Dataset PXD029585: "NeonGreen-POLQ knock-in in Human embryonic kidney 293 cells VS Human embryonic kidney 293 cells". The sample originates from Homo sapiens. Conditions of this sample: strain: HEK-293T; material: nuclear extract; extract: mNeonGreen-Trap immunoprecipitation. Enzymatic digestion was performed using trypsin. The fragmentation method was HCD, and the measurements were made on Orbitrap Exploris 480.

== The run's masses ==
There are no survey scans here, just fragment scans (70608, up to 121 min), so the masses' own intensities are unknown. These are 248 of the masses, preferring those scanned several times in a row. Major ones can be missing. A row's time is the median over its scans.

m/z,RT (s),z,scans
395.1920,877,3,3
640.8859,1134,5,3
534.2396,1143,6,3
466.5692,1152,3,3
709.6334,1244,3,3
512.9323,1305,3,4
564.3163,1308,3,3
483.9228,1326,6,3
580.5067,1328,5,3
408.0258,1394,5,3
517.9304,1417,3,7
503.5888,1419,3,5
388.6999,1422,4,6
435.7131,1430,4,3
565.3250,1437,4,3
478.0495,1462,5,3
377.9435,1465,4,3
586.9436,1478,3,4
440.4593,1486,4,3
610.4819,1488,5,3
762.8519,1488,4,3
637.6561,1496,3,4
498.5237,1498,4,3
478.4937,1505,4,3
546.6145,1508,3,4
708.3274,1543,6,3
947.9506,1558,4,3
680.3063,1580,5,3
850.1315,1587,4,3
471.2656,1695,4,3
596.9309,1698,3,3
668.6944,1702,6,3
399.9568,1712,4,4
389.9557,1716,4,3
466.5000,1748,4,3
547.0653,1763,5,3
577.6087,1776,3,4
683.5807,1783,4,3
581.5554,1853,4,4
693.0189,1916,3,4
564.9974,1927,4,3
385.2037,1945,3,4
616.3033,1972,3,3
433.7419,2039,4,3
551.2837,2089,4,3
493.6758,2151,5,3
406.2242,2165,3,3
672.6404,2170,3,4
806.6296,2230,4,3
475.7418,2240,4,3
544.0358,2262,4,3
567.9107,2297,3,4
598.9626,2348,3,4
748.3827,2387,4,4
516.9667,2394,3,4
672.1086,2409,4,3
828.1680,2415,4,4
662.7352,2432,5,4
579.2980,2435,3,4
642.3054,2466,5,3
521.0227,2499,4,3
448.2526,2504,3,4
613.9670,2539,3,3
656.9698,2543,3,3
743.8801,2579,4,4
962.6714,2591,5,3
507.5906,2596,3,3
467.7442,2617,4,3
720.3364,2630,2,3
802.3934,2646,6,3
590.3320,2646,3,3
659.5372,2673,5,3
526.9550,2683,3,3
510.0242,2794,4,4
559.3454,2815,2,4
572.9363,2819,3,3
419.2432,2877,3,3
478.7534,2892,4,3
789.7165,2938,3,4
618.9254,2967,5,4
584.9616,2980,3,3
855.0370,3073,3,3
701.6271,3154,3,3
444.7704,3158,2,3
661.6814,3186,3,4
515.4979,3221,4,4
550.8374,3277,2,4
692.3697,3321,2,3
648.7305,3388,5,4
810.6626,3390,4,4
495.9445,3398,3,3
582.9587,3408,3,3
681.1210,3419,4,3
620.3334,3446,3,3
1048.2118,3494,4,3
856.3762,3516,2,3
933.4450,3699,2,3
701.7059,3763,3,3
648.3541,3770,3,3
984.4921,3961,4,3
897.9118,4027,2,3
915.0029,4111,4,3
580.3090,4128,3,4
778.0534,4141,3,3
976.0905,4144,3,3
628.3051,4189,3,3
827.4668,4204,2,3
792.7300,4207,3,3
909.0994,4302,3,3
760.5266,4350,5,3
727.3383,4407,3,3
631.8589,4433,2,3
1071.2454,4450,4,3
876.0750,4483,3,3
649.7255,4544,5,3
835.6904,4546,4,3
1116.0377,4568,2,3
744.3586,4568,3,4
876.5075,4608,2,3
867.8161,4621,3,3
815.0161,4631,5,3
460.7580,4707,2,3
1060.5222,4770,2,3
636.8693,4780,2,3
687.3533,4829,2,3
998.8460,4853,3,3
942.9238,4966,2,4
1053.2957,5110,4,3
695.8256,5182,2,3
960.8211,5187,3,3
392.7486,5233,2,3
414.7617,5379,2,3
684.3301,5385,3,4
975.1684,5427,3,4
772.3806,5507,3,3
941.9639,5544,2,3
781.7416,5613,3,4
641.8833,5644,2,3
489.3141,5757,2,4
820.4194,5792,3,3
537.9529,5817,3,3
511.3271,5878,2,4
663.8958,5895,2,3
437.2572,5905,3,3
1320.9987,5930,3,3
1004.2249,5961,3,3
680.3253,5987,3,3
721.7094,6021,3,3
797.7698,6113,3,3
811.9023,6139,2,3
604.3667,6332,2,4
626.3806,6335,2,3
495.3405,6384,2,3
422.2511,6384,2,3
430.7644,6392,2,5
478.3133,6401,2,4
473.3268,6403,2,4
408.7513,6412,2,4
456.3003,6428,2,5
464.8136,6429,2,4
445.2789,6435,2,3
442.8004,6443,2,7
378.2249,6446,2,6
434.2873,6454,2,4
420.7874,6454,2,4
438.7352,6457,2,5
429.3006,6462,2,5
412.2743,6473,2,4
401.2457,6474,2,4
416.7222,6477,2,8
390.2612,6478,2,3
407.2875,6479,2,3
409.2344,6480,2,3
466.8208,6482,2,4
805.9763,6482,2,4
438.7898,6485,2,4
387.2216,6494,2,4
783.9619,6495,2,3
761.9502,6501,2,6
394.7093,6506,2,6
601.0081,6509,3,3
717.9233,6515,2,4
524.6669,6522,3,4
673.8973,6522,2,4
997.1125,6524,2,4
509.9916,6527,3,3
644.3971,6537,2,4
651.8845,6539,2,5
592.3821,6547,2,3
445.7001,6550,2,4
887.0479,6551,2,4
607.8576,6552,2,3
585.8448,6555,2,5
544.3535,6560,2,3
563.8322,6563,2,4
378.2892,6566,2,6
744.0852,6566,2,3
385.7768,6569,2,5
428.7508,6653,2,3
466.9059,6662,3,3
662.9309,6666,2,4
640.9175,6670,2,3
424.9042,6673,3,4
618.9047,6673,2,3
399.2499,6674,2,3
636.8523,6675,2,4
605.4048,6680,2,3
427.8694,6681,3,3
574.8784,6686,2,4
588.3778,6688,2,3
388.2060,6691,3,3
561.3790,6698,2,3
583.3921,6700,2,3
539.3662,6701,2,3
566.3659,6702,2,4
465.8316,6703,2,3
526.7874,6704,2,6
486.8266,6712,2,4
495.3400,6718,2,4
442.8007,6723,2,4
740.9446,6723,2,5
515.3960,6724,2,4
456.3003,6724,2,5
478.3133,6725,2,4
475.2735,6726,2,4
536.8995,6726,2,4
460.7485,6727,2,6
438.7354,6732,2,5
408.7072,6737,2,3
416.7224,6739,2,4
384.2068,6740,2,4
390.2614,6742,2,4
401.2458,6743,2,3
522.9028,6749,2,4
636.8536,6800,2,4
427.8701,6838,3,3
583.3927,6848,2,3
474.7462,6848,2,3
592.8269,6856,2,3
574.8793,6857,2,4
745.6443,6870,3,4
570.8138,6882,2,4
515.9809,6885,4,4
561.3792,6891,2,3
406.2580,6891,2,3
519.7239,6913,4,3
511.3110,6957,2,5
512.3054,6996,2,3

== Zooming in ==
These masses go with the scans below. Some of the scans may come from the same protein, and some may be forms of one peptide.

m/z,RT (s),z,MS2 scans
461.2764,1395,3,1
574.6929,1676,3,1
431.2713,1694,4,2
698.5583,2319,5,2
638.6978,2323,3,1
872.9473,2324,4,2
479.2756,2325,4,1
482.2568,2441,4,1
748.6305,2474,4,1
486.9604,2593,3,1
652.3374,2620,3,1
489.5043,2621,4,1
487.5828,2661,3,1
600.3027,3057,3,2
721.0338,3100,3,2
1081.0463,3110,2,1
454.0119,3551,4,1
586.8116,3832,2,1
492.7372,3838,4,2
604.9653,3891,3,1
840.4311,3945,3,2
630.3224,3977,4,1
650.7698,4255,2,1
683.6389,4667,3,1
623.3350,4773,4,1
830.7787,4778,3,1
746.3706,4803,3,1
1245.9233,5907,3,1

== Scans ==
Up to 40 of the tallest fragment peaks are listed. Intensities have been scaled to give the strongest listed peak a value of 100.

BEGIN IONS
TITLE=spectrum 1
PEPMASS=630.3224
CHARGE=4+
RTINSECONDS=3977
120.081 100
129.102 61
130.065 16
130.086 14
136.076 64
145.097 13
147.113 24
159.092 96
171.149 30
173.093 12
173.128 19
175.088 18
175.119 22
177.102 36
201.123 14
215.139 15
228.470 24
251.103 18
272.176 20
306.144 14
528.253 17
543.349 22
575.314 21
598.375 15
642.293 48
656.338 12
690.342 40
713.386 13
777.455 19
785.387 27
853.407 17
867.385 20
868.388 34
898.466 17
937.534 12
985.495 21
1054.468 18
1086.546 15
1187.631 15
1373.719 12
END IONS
Likeliest peptide: REAGNNVQYIWSYYSVAELKK
Estimated probability: 0.90
Peaks accounted for:
y1+	147.113
y8+	937.534
y10+	1187.631
y11+	1373.719
b5+	528.253
b6+	642.293
y1-H2O+	129.102
y1-NH3+	130.086
immonium Y	136.076
immonium W	159.092

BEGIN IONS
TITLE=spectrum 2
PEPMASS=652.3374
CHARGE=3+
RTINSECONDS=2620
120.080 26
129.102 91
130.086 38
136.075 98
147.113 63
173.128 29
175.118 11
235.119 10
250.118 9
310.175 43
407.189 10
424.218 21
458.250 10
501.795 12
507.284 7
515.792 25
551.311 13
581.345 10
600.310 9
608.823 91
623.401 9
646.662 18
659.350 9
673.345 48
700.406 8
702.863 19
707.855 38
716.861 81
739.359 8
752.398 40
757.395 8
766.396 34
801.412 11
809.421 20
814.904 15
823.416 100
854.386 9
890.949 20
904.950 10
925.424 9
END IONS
Likeliest peptide: RRLITFNEADESVNYK
Estimated probability: 0.99
Peaks accounted for:
y1+	147.113
y2+	310.175
y3+	424.218
y6+	739.359
y7+	854.386
y8+	925.424
b8++	515.792
b9++	551.311
b10++	608.823
b11++	673.345
b12++	716.861
b13++	766.396
b14++	823.416
b15++	904.950
y1-H2O+	129.102
y1-NH3+	130.086
y3-NH3+	407.189
y15-H2O++	890.949
b5-NH3+	623.401
b10-NH3++	600.310
b12-H2O++	707.855
b13-H2O++	757.395
b14-NH3++	814.904
prec-NH3+++	646.662
immonium F	120.080
immonium Y	136.075

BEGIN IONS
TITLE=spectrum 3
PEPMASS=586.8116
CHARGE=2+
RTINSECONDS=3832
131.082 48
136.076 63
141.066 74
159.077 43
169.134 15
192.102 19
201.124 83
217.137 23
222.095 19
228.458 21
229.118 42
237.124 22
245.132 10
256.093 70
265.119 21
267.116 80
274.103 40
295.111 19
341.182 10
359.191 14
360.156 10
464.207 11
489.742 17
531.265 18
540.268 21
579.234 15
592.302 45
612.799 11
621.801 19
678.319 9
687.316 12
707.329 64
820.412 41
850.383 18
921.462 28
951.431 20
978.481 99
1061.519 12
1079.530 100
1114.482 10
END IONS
Likeliest peptide: AEEEVLDVLR
Estimated probability: 0.60
Peaks accounted for: no ion series assigned
Apparently also in the isolation window: GTDIMYTGTLDCWRK/3 at m/z 587.28, with b2+ 159.077, b3+ 274.103, y4+ 592.302, y5+ 707.329, y6+ 820.412, y7+ 921.462, y8+ 978.481, y9+ 1079.530

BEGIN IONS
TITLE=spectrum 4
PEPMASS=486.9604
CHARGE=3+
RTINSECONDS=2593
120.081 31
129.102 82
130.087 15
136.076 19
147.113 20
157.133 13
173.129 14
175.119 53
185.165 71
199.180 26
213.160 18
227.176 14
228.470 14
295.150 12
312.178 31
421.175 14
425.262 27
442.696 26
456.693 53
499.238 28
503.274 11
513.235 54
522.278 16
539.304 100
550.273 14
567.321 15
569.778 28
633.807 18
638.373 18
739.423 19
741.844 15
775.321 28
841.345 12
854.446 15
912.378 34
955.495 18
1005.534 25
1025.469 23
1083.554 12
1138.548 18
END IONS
Likeliest peptide: ILVKPDRTFEIK
Estimated probability: 0.90
Peaks accounted for:
y1+	147.113
y8+	1005.534
y8++	503.274
y9++	567.321
b2+	227.176
y1-H2O+	129.102
y1-NH3+	130.087
a2+	199.180
immonium F	120.081
Apparently also in the isolation window: VLATEDRSDHLIQTDTVNLHR/5 at m/z 487.46, with y1+ 175.119, b2+ 213.160, y2+ 312.178, y3+ 425.262, y4+ 539.304, y5+ 638.373, y6+ 739.423, y7+ 854.446, y8+ 955.495, y9+ 1083.554

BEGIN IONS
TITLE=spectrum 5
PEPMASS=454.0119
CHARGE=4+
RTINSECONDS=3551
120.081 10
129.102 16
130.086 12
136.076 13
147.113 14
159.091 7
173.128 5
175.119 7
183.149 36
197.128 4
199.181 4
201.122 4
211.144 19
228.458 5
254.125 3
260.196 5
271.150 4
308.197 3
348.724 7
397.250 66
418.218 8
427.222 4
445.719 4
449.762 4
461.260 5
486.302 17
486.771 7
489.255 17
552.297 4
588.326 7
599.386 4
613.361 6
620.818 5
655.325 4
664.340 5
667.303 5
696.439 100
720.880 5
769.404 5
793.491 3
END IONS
Likeliest peptide: NRFAVLDRMHSLLIK
Estimated probability: 0.99
Peaks accounted for:
y1+	147.113
y2+	260.196
y10++	613.361
b2+	271.150
b3+	418.218
b4+	489.255
b5+	588.326
b8++	486.771
b9++	552.297
b10++	620.818
b11++	664.340
b12++	720.880
y1-H2O+	129.102
y1-NH3+	130.086
b2-NH3+	254.125
b11-H2O++	655.325
a4+	461.260
prec-NH3++++	449.762
immonium F	120.081
Apparently also in the isolation window: LPPLPTIR/2 at m/z 453.79, with y1+ 175.119, b2+ 211.144, b3+ 308.197, y4+ 486.302, y5+ 599.386, y6+ 696.439, y7+ 793.491

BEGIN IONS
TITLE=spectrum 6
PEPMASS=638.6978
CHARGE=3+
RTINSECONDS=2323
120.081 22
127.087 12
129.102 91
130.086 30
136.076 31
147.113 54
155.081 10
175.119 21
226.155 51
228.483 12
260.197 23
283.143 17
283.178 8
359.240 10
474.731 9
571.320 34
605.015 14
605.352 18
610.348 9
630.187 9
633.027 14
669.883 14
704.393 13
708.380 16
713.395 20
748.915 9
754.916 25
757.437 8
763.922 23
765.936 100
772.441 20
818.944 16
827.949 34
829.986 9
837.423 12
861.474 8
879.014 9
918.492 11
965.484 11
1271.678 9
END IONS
Likeliest peptide: TGPKPVRFLGPSTSTQIK
Estimated probability: 0.99
Peaks accounted for:
y1+	147.113
y2+	260.197
y8+	861.474
y9+	918.492
y14++	765.936
y15++	829.986
y17+++	605.015
b13++	669.883
b14++	713.395
b15++	763.922
b16++	827.949
y1-H2O+	129.102
y1-NH3+	130.086
b12-H2O++	610.348
b14-H2O++	704.393
b15-H2O++	754.916
b16-H2O++	818.944
prec-NH3+++	633.027
GP-CO internal	127.087
GP internal	155.081
PK internal	226.155
GPK internal	283.178
immonium F	120.081
y17+++ 13C	605.352

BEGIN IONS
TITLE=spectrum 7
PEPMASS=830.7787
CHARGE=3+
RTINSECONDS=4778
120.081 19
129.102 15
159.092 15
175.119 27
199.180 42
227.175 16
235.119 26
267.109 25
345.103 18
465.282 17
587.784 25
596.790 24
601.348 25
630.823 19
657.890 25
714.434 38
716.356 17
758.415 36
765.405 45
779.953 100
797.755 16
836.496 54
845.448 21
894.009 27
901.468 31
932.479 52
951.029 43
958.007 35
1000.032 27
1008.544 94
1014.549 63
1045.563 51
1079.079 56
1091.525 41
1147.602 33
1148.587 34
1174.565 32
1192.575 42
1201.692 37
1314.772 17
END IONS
Likeliest peptide: VPHELIECWTLEERPLLGSLR
Estimated probability: 0.90
Peaks accounted for:
y1+	175.119
y15++	901.468
y16++	958.007
y17++	1014.549
y18++	1079.079
y19++	1147.602
y19+++	765.405
y20+++	797.755
immonium W	159.092

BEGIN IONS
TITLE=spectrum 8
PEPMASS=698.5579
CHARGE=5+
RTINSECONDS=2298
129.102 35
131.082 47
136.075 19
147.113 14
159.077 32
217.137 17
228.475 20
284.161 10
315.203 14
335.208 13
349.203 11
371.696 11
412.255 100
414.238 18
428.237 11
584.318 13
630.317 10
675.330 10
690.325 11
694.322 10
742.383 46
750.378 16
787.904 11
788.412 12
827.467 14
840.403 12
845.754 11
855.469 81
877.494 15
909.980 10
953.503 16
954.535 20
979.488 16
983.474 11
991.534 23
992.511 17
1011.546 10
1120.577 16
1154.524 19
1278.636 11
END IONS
Likeliest peptide: SAPSRATALVGTGAPGHPQASPGAASAENGGTHLPPAK
Estimated probability: 0.90
Peaks accounted for:
y1+	147.113
y3+	315.203
y4+	412.255
y9+	877.494
y10+	991.534
y11+	1120.577
y13+	1278.636
y17++	787.904
y21++	979.488
y24+++	750.378
y28+++	845.754
b2+	159.077
b8+	742.383
b8++	371.696
b9+	855.469
b9++	428.237
b10+	954.535
b11+	1011.546
y1-H2O+	129.102
a2+	131.082
PSRATA internal	584.318
y17++ 13C	788.412

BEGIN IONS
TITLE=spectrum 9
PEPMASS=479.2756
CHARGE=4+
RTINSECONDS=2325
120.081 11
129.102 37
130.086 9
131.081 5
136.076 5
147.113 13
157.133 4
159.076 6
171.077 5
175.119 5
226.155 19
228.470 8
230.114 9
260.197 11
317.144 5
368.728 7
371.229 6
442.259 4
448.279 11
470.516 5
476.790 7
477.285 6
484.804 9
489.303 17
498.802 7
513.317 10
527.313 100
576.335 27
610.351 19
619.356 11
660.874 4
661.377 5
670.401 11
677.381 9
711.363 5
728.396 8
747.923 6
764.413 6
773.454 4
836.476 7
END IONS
Likeliest peptide: TGPKPVRFLGPSTSTQIK
Estimated probability: 0.99
Peaks accounted for:
y1+	147.113
y2+	260.197
y4+	489.303
y5+	576.335
y6+	677.381
y7+	764.413
b2+	159.076
b7++	368.728
b8++	442.259
b9++	498.802
b10++	527.313
b12++	619.356
y1-H2O+	129.102
y1-NH3+	130.086
y3-NH3+	371.229
b12-H2O++	610.351
b13-H2O++	660.874
a2+	131.081
PK internal	226.155
TQ internal	230.114
STQ internal	317.144
PVRFLG internal	670.401
immonium F	120.081
b13-H2O++ 13C	661.377

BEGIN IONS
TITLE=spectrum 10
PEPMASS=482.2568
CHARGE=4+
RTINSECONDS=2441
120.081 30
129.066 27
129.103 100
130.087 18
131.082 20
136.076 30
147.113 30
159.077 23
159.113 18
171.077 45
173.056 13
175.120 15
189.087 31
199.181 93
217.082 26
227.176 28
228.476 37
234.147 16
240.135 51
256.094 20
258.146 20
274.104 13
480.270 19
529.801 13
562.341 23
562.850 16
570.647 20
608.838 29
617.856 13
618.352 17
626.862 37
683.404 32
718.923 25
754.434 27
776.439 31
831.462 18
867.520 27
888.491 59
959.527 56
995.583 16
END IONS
Likeliest peptide: TDGTDAIEKQLGGRIHSK
Estimated probability: 0.99
Peaks accounted for:
y1+	147.113
y2+	234.147
y7+	754.434
y8+	867.520
y9+	995.583
y10++	562.341
y11++	626.862
y12++	683.404
y13++	718.923
y14++	776.439
y16+++	570.647
b2+	217.082
b3+	274.104
y1-H2O+	129.103
y1-NH3+	130.087
y11-H2O++	617.856
y11-NH3++	618.352
b3-H2O+	256.094
a2+	189.087

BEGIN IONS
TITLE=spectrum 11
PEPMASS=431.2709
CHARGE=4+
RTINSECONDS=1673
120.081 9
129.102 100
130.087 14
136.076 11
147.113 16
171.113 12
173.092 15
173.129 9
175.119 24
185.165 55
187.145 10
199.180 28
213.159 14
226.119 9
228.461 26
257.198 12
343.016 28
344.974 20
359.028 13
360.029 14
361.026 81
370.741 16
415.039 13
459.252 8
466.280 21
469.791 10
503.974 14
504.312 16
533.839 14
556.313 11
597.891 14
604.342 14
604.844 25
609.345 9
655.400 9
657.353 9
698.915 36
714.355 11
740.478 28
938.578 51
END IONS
Likeliest peptide: VLLSDKKPTPQRVIK
Estimated probability: 0.99
Peaks accounted for:
y1+	147.113
y6+	740.478
y6++	370.741
y8+	938.578
y8++	469.791
y9++	533.839
y10++	597.891
y11++	655.400
y12++	698.915
y12+++	466.280
y13+++	503.974
b2+	213.159
y1-H2O+	129.102
y1-NH3+	130.087
a2+	185.165
SDKK internal	459.252
y13+++ 13C	504.312

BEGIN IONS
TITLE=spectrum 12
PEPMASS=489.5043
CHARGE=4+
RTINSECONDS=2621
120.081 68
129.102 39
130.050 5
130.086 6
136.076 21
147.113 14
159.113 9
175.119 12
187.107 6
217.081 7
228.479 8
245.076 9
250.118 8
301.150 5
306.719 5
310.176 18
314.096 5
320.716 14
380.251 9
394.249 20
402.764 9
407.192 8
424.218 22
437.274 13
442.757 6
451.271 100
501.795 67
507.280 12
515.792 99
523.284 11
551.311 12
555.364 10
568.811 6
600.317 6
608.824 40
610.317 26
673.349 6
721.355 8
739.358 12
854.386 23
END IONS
The same neutral mass as scan 2, at another charge and at about the same time. Shared peaks include that scan's b9++, b10++, b11++, y1+, y2+, y3+, y6+ and y7+.
Likeliest peptide: RRLITFNEADESVNYK
Estimated probability: 0.99
Peaks accounted for:
y1+	147.113
y2+	310.176
y3+	424.218
y4+	523.284
y5+	610.317
y6+	739.358
y7+	854.386
b5++	320.716
b6++	394.249
b7++	451.271
b8++	515.792
b9++	551.311
b10++	608.824
b11++	673.349
y1-H2O+	129.102
y1-NH3+	130.086
y3-NH3+	407.192
y6-H2O+	721.355
b7-NH3++	442.757
b8-NH3++	507.280
SV-CO internal	159.113
SV internal	187.107
ES internal	217.081
DE internal	245.076
SVN internal	301.150
immonium F	120.081
immonium Y	136.076

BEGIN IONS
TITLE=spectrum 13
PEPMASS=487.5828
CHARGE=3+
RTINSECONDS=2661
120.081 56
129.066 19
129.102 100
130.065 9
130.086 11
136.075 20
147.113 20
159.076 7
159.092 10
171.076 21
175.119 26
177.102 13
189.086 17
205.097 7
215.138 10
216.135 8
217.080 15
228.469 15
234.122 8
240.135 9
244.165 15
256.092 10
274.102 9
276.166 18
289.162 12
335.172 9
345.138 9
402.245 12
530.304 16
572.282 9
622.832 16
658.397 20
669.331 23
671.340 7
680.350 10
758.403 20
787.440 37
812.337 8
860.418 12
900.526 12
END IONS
Compared with scan 10, this peptide measures about 465.27 Da lighter. Recurring here: scan 10's b2+ and b3+. Moved by the same mass: that scan's y7+ to 289.162 (y3+ here), y8+ to 402.245 (y4+ here), y9+ to 530.304 (y5+ here).
Likeliest peptide: TDGTDAIEKQLGGR
Estimated probability: 0.99
Peaks accounted for:
y1+	175.119
y3+	289.162
y4+	402.245
y5+	530.304
y6+	658.397
y7+	787.440
y8+	900.526
y12++	622.832
y13++	680.350
b2+	217.080
b3+	274.102
y13-H2O++	671.340
b3-H2O+	256.092
a2+	189.086
GTDA internal	345.138

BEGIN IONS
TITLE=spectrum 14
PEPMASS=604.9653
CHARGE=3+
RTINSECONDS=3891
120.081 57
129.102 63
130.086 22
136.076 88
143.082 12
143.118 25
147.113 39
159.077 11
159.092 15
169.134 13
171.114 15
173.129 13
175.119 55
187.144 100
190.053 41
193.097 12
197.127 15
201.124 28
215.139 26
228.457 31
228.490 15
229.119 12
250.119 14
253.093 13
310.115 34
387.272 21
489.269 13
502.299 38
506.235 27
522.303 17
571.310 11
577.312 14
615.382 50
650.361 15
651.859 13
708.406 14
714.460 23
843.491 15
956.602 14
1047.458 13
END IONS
Likeliest peptide: (ac)-M(ox)EGHKAEEEVLDVLR
Estimated probability: 0.99
Peaks accounted for:
y1+	175.119
y3+	387.272
y4+	502.299
y5+	615.382
y7+	843.491
b1+	190.053

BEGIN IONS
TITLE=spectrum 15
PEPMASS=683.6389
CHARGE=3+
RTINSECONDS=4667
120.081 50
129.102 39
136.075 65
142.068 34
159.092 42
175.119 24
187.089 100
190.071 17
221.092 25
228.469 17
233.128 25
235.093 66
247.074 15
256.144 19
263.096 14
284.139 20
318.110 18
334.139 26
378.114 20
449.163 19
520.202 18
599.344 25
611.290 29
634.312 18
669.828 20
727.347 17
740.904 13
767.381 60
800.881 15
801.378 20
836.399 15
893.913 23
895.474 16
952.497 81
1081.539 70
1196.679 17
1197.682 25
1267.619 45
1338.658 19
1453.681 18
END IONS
Likeliest peptide: MMDAFDAWEGKGVSYWR
Estimated probability: 0.99
Peaks accounted for:
y1+	175.119
y4+	611.290
y6+	767.381
y7+	895.474
y8+	952.497
y9+	1081.539
y10+	1267.619
y10++	634.312
y11+	1338.658
y11++	669.828
y12+	1453.681
y12++	727.347
y13++	800.881
y14++	836.399
y15++	893.913
b3+	378.114
a2+	235.093
MD internal	247.074
MDA internal	318.110
DAF internal	334.139
DAFD internal	449.163
immonium F	120.081
immonium Y	136.075
immonium W	159.092
y13++ 13C	801.378

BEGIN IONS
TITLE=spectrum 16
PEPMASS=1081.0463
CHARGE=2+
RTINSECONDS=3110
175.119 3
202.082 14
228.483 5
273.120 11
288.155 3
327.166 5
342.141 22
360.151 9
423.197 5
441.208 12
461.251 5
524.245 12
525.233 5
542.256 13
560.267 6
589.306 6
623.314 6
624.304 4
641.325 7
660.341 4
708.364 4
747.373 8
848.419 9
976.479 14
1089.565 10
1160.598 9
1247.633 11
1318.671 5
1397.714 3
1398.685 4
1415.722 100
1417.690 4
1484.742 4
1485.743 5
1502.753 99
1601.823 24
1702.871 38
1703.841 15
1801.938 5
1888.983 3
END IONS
Likeliest peptide: NSASVTVSPASAIQTSAGATANR
Estimated probability: 0.99
Peaks accounted for:
y1+	175.119
y4+	461.251
y6+	589.306
y7+	660.341
y8+	747.373
y9+	848.419
y10+	976.479
y11+	1089.565
y12+	1160.598
y13+	1247.633
y14+	1318.671
y15+	1415.722
y15++	708.364
y16+	1502.753
y17+	1601.823
y18+	1702.871
y19+	1801.938
y20+	1888.983
b2+	202.082
b3+	273.120
b4+	360.151
b6+	560.267
y15-NH3+	1398.685
b4-H2O+	342.141
b5-H2O+	441.208
b6-H2O+	542.256
b7-H2O+	641.325
SVT internal	288.155
PASA internal	327.166

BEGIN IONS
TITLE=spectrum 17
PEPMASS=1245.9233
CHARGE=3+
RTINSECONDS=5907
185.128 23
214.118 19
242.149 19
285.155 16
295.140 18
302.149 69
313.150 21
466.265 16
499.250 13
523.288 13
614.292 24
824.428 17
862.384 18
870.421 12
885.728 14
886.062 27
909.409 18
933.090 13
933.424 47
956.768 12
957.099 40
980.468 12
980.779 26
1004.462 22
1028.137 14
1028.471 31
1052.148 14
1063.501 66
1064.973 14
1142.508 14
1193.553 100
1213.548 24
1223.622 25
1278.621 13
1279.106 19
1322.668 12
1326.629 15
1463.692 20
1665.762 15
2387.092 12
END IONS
Likeliest peptide: IALQEEADYFGIPYPYSLSDHLANEMETYSLR
Estimated probability: 0.90
Peaks accounted for:
y8+	1028.471
y9+	1142.508
y10+	1213.548
y11+	1326.629
y12+	1463.692
y14+	1665.762
y16++	933.424
y18++	1063.501
y20++	1193.553
y22++	1278.621
b2+	185.128
b8+	870.421
LQ internal	242.149

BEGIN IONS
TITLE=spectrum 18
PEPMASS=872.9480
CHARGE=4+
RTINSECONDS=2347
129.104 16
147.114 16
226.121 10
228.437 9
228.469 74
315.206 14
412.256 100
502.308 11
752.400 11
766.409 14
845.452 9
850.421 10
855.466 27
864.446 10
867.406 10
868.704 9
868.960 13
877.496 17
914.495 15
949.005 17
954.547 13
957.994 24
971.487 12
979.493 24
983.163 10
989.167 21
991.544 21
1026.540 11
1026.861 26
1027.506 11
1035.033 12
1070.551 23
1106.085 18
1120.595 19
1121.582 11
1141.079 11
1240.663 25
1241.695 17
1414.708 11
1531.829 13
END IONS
The same neutral mass as scan 8, at another charge. Shared peaks include that scan's b10+, y1+, y3+, y4+, y9+, y10+, y11+ and y21++.
Likeliest peptide: SAPSRATALVGTGAPGHPQASPGAASAENGGTHLPPAK
Estimated probability: 0.90
Peaks accounted for:
y1+	147.114
y3+	315.206
y4+	412.256
y9+	877.496
y10+	991.544
y11+	1120.595
y21++	979.493
b9+	855.466
b10+	954.547
b14+	1240.663
b17+	1531.829
b17++	766.409
b20++	914.495
b21++	957.994
b23++	1035.033
b24++	1070.551
b25++	1106.085
y1-H2O+	129.104
b21-H2O++	949.005
b23-NH3++	1026.540
b26-NH3++	1141.079
prec-NH3++++	868.704
PQ internal	226.121
prec-NH3++++ 13C	868.960

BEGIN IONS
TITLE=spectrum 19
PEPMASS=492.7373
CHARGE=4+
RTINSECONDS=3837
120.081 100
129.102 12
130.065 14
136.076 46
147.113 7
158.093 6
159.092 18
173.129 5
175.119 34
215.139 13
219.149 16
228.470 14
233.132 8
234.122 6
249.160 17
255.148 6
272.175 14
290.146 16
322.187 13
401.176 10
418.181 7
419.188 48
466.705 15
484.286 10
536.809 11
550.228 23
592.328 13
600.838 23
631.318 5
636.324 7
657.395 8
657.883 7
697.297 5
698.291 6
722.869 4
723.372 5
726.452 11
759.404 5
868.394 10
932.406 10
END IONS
Likeliest peptide: IDDRKEWLTNFMEDR
Estimated probability: 0.90
Peaks accounted for:
y1+	175.119
y2+	290.146
y3+	419.188
y4+	550.228
y5+	697.297
b10++	636.324
y1-NH3+	158.093
y3-H2O+	401.176
LT internal	215.139
immonium F	120.081
immonium W	159.092

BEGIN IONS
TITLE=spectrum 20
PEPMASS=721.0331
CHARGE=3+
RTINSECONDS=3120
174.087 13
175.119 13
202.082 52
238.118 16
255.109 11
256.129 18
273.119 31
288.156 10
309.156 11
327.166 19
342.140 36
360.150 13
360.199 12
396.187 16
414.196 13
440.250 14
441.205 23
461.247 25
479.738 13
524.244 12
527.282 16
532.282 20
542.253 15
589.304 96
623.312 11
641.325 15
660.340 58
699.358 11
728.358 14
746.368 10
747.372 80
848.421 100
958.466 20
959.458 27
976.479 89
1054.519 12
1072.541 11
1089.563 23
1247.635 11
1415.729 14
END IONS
The same neutral mass as scan 16, at another charge and at about the same time. Shared peaks include that scan's y6+, y7+, y8+, y9+, y10+, y11+, y13+ and y15+.
Likeliest peptide: NSASVTVSPASAIQTSAGATANR
Estimated probability: 0.99
Peaks accounted for:
y1+	175.119
y3+	360.199
y4+	461.247
y5+	532.282
y6+	589.304
y7+	660.340
y8+	747.372
y9+	848.421
y10+	976.479
y11+	1089.563
y13+	1247.635
y15+	1415.729
b2+	202.082
b3+	273.119
b4+	360.150
b8+	746.368
y10-H2O+	958.466
y10-NH3+	959.458
y10-H2O++	479.738
y15-H2O++	699.358
b3-H2O+	255.109
b4-H2O+	342.140
b5-H2O+	441.205
b6-H2O+	542.253
b7-H2O+	641.325
b8-H2O+	728.358
b12-H2O+	1054.519
a2+	174.087
SPA-H2O internal	238.118
SPA internal	256.129
SVT internal	288.156
PASA internal	327.166
PASAI internal	440.250

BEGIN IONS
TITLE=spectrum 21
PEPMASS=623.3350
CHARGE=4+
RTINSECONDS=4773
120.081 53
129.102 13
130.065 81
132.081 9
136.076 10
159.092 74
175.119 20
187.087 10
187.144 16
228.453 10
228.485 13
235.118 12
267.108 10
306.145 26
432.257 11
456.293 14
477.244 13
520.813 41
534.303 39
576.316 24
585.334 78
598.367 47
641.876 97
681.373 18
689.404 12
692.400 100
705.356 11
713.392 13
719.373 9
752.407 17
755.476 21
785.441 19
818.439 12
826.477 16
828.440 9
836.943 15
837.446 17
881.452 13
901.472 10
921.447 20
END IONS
Likeliest peptide: VPHELIECWTLEERPLLGSLR
Estimated probability: 0.99
Peaks accounted for:
y1+	175.119
y4+	432.257
y7+	755.476
y8++	456.293
y9++	520.813
y10++	585.334
y11++	641.876
y12++	692.400
y13++	785.441
y14++	836.943
y15++	901.472
b5+	576.316
b6+	689.404
b7+	818.439
b8+	921.447
PH internal	235.118
HE internal	267.108
PHEL internal	477.244
PHELIE internal	719.373
immonium W	159.092
y14++ 13C	837.446
Apparently also in the isolation window: KFDLNSPWEAFPVYR/3 at m/z 623.65, with y4+ 534.303, y5+ 681.373, b6+ 705.356, y6+ 752.407, y7+ 881.452

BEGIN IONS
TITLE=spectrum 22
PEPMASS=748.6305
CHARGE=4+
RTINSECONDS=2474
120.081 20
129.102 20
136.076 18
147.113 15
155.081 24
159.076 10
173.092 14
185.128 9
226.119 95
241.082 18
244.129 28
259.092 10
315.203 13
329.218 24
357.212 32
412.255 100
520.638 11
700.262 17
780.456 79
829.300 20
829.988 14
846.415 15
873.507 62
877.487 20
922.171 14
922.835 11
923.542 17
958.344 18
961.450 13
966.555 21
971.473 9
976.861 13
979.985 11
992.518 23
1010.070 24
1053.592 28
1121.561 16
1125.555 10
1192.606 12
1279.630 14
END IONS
Relative to scan 8, this peptide measures about 497.26 Da lighter. Recurring here: scan 8's y1+, y3+, y4+ and y9+.
Likeliest peptide: ATALVGTGAPGHPQASPGAASAEN(deam)GGTHLPPAK
Estimated probability: 0.90
Peaks accounted for:
y1+	147.113
y3+	315.203
y4+	412.255
y9+	877.487
y10+	992.518
y11+	1121.561
y12+	1192.606
y13+	1279.630
y21++	979.985
y24++	1125.555
b2+	173.092
b3+	244.129
b4+	357.212
y1-H2O+	129.102
y21-NH3++	971.473
b2-H2O+	155.081
b3-H2O+	226.119
a4+	329.218
GT internal	159.076
AL internal	185.128

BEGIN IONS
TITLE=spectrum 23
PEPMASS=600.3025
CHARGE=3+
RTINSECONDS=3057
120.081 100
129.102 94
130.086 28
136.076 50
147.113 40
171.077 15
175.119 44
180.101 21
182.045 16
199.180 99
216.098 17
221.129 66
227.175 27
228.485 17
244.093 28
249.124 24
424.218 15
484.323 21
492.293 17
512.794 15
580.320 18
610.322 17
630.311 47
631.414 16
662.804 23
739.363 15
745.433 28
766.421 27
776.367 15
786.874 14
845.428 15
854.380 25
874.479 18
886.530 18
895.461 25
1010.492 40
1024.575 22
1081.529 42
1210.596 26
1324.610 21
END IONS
Likeliest peptide: unknown

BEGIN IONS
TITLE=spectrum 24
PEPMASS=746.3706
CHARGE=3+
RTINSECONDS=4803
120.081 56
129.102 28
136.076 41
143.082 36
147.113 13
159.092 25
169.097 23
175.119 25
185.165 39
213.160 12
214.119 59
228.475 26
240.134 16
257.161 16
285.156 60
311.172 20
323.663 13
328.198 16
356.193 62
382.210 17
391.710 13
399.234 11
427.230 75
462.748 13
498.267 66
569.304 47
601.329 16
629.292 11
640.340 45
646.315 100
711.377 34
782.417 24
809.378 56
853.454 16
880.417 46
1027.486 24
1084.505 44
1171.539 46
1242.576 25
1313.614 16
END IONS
Likeliest peptide: AAAAAAAAAAAAAAASGFAYPGTSER
Estimated probability: 0.99
Peaks accounted for:
y1+	175.119
y6+	646.315
y6++	323.663
y7+	809.378
y8+	880.417
y9+	1027.486
y10+	1084.505
y11+	1171.539
y12+	1242.576
y13+	1313.614
b2+	143.082
b3+	214.119
b4+	285.156
b5+	356.193
b6+	427.230
b7+	498.267
b8+	569.304
b9+	640.340
b10+	711.377
b11+	782.417
b12+	853.454
y6-NH3+	629.292
a4+	257.161
a5+	328.198
a6+	399.234
immonium F	120.081
immonium Y	136.076

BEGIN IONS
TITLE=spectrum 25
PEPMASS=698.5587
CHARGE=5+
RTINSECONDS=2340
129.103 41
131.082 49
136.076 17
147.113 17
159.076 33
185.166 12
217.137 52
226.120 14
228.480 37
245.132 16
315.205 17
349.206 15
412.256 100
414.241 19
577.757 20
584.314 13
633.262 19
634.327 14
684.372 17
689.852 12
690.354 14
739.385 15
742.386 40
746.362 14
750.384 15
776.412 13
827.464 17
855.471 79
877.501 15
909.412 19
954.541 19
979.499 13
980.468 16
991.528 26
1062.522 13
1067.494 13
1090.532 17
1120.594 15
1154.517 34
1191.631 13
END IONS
Same precursor as scan 8. Recurring here: that scan's y1+, y3+, y4+, y9+, y10+, y11+, y21++ and y24+++.
Likeliest peptide: SAPSRATALVGTGAPGHPQASPGAASAENGGTHLPPAK
Estimated probability: 0.90
Peaks accounted for:
y1+	147.113
y3+	315.205
y4+	412.256
y9+	877.501
y10+	991.528
y11+	1120.594
y12+	1191.631
y16++	739.385
y21++	979.499
y24+++	750.384
b2+	159.076
b8+	742.386
b9+	855.471
b10+	954.541
b23+++	690.354
y1-H2O+	129.103
a2+	131.082
PQ internal	226.120
PSRATA internal	584.314

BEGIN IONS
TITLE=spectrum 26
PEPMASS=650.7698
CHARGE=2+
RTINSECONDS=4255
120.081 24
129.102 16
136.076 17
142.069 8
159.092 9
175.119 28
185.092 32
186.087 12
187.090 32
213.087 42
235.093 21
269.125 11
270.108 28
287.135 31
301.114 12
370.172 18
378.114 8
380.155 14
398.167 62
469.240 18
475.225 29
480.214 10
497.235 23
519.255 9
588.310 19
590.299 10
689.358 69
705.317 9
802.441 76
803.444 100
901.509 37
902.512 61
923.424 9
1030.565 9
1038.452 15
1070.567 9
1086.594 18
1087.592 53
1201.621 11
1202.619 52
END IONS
Against scan 15, the neutral mass is about 748.37 Da lighter. The peaks in common include that scan's b3+. Moved by the same mass: scan 15's y10+ to 519.255 (y4+ here), y12+ to 705.317 (y6+ here).
Likeliest peptide: MMDAFDAWEGK
Estimated probability: 0.90
Peaks accounted for:
y4+	519.255
y6+	705.317
y8+	923.424
y9+	1038.452
b3+	378.114
y1-H2O+	129.102
y5-NH3++	287.135
a2+	235.093
immonium F	120.081
immonium W	159.092

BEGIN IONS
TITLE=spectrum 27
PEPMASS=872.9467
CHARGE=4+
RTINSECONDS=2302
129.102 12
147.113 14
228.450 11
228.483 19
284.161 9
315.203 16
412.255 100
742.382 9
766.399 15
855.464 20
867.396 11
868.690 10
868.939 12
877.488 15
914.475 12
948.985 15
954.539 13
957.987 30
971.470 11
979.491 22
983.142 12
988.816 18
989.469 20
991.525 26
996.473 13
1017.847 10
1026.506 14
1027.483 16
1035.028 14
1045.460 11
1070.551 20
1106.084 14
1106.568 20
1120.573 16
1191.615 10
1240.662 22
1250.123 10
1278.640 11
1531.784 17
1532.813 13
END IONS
Same neutral mass as scan 25, in a different charge state. The peaks in common include scan 25's y1+, y3+, y4+, y9+, y10+, y11+, y12+ and y21++.
Likeliest peptide: SAPSRATALVGTGAPGHPQASPGAASAENGGTHLPPAK
Estimated probability: 0.90
Peaks accounted for:
y1+	147.113
y3+	315.203
y4+	412.255
y9+	877.488
y10+	991.525
y11+	1120.573
y12+	1191.615
y13+	1278.640
y21++	979.491
b8+	742.382
b9+	855.464
b10+	954.539
b14+	1240.662
b17+	1531.784
b17++	766.399
b20++	914.475
b21++	957.987
b23++	1035.028
b24++	1070.551
b33+++	988.816
b34+++	1026.506
y1-H2O+	129.102
b21-H2O++	948.985
prec-NH3++++	868.690
prec-NH3++++ 13C	868.939

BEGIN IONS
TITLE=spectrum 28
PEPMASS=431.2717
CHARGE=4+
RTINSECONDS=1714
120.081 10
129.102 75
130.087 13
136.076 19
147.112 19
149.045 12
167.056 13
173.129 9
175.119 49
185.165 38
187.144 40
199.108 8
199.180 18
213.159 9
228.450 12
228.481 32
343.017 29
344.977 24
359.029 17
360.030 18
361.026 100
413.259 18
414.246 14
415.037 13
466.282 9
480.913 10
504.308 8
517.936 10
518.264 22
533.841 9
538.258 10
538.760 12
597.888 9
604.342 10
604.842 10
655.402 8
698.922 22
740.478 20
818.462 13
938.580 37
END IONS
The same precursor as scan 11. Recurring here: scan 11's y1+, y6+, y8+, y9++, y10++, y11++, y12++ and y12+++.
Likeliest peptide: VLLSDKKPTPQRVIK
Estimated probability: 0.99
Peaks accounted for:
y1+	147.112
y6+	740.478
y8+	938.580
y9++	533.841
y10++	597.888
y11++	655.402
y12++	698.922
y12+++	466.282
b2+	213.159
y1-H2O+	129.102
y1-NH3+	130.087
a2+	185.165

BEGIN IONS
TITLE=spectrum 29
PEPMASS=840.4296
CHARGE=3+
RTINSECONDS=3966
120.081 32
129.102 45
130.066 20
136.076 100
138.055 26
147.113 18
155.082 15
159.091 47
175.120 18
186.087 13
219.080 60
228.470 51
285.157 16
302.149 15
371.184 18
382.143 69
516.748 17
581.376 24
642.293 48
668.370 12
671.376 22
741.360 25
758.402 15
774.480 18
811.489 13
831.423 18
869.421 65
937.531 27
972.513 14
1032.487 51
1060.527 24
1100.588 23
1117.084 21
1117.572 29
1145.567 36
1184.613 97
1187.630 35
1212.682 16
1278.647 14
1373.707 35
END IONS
Likeliest peptide: REAGNNVQYIWSYYSVAELKK at M+1
Estimated probability: 0.99
Peaks accounted for:
y1+	147.113
y7+	774.480
y8+	937.531
y9+	1100.588
y10+	1187.630
y11+	1373.707
y19++	1117.084
b6+	642.293
b7+	741.360
b7++	371.184
b8+	869.421
b9+	1032.487
b9++	516.748
b10+	1145.567
y1-H2O+	129.102
a10+	1117.572
immonium Y	136.076
immonium W	159.091

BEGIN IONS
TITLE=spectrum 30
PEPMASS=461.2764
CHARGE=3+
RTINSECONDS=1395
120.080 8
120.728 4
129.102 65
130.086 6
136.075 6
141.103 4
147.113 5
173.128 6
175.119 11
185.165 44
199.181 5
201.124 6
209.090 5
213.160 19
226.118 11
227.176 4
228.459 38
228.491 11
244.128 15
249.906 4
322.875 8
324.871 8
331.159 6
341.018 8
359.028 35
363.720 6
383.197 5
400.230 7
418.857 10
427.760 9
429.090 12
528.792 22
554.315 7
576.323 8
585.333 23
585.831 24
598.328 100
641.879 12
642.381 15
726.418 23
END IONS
Against scan 11, this peptide measures about 340.25 Da lighter. Shared peaks include that scan's b2+. Shifted by that mass, divided by the ion's charge: that scan's y6+ to 400.230 (y3+ here), y8+ to 598.328 (y5+ here), y9++ to 363.720 (y6++ here), y10++ to 427.760 (y7++ here), y12++ to 528.792 (y9++ here).
Likeliest peptide: VLLSDKKPTPQR
Estimated probability: 0.99
Peaks accounted for:
y1+	175.119
y3+	400.230
y5+	598.328
y6+	726.418
y6++	363.720
y7++	427.760
y9++	528.792
y10++	585.333
y11++	641.879
b2+	213.160
y3-NH3+	383.197
y10-H2O++	576.323
a2+	185.165
LS-CO internal	173.128
LL-CO internal	199.181
LS internal	201.124
PQ internal	226.118
LL internal	227.176
DK internal	244.128
SDK internal	331.159
y10++ 13C	585.831
y11++ 13C	642.381

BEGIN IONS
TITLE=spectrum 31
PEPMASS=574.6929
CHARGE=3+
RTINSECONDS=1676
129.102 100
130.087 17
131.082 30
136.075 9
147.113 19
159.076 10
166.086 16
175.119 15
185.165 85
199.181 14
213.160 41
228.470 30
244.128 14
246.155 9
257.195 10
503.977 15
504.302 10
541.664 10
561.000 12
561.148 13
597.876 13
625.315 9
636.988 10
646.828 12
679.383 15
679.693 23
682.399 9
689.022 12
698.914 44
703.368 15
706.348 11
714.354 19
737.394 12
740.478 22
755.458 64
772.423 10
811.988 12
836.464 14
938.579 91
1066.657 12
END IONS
The same neutral mass as scan 28, at another charge. The peaks in common include that scan's b2+, y1+, y6+, y8+, y10++ and y12++.
Likeliest peptide: VLLSDKKPTPQRVIK
Estimated probability: 0.99
Peaks accounted for:
y1+	147.113
y6+	740.478
y8+	938.579
y9+	1066.657
y10++	597.876
y12++	698.914
y13++	755.458
y13+++	503.977
y14++	811.988
y14+++	541.664
b2+	213.160
b12++	682.399
y1-H2O+	129.102
y1-NH3+	130.087
a2+	185.165
DK internal	244.128
KK internal	257.195
PTPQRV internal	679.383

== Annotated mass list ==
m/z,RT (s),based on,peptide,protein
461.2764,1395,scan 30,VLLSDKKPTPQR,KCTD18
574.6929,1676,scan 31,VLLSDKKPTPQRVIK,KCTD18
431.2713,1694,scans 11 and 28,VLLSDKKPTPQRVIK,KCTD18
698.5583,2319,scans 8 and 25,SAPSRATALVGTGAPGHPQASPGAASAENGGTHLPPAK,KCTD18
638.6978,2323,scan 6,TGPKPVRFLGPSTSTQIK,KCTD18
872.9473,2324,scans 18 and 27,SAPSRATALVGTGAPGHPQASPGAASAENGGTHLPPAK,KCTD18
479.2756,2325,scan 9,TGPKPVRFLGPSTSTQIK,KCTD18
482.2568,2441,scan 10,TDGTDAIEKQLGGRIHSK,KCTD18
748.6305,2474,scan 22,ATALVGTGAPGHPQASPGAASAEN(deam)GGTHLPPAK,KCTD18
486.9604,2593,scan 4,ILVKPDRTFEIK,MRPL11
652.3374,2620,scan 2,RRLITFNEADESVNYK,KCTD18
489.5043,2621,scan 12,RRLITFNEADESVNYK,KCTD18
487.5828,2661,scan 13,TDGTDAIEKQLGGR,KCTD18
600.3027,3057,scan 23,unassigned,-
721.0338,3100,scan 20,NSASVTVSPASAIQTSAGATANR,KCTD18
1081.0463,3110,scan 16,NSASVTVSPASAIQTSAGATANR,KCTD18
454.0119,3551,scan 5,NRFAVLDRMHSLLIK,COPA
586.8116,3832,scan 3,AEEEVLDVLR (uncertain),"KCTD18, if the peptide is right"
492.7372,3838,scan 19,IDDRKEWLTNFMEDR,TOP2B (or a close relative)
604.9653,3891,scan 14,(ac)-M(ox)EGHKAEEEVLDVLR,KCTD18
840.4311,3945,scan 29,REAGNNVQYIWSYYSVAELKK at M+1,KCTD18
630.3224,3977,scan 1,REAGNNVQYIWSYYSVAELKK,KCTD18
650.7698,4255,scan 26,MMDAFDAWEGK,KCTD18
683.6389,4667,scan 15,MMDAFDAWEGKGVSYWR,KCTD18
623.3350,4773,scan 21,VPHELIECWTLEERPLLGSLR,KCTD18
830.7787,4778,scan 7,VPHELIECWTLEERPLLGSLR,KCTD18
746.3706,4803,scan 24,AAAAAAAAAAAAAAASGFAYPGTSER,HOXD13
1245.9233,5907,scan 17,IALQEEADYFGIPYPYSLSDHLANEMETYSLR,KCTD18

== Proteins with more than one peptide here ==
- Scans 1, 2, 6, 7, 8, 9, 10, 11, 12, 13, 14, 15, 16, 17, 18, 20, 21, 22, 25, 26, 27, 28, 29, 30 and 31: 15 peptides of BTB/POZ domain-containing protein KCTD18 (KCTD18, Q6PI47). These scans cover residues 1-15, 86-117, 167-184, 189-247, 255-288, 291-313 and 326-378 of its 426 residues. Scan 3 may belong here too.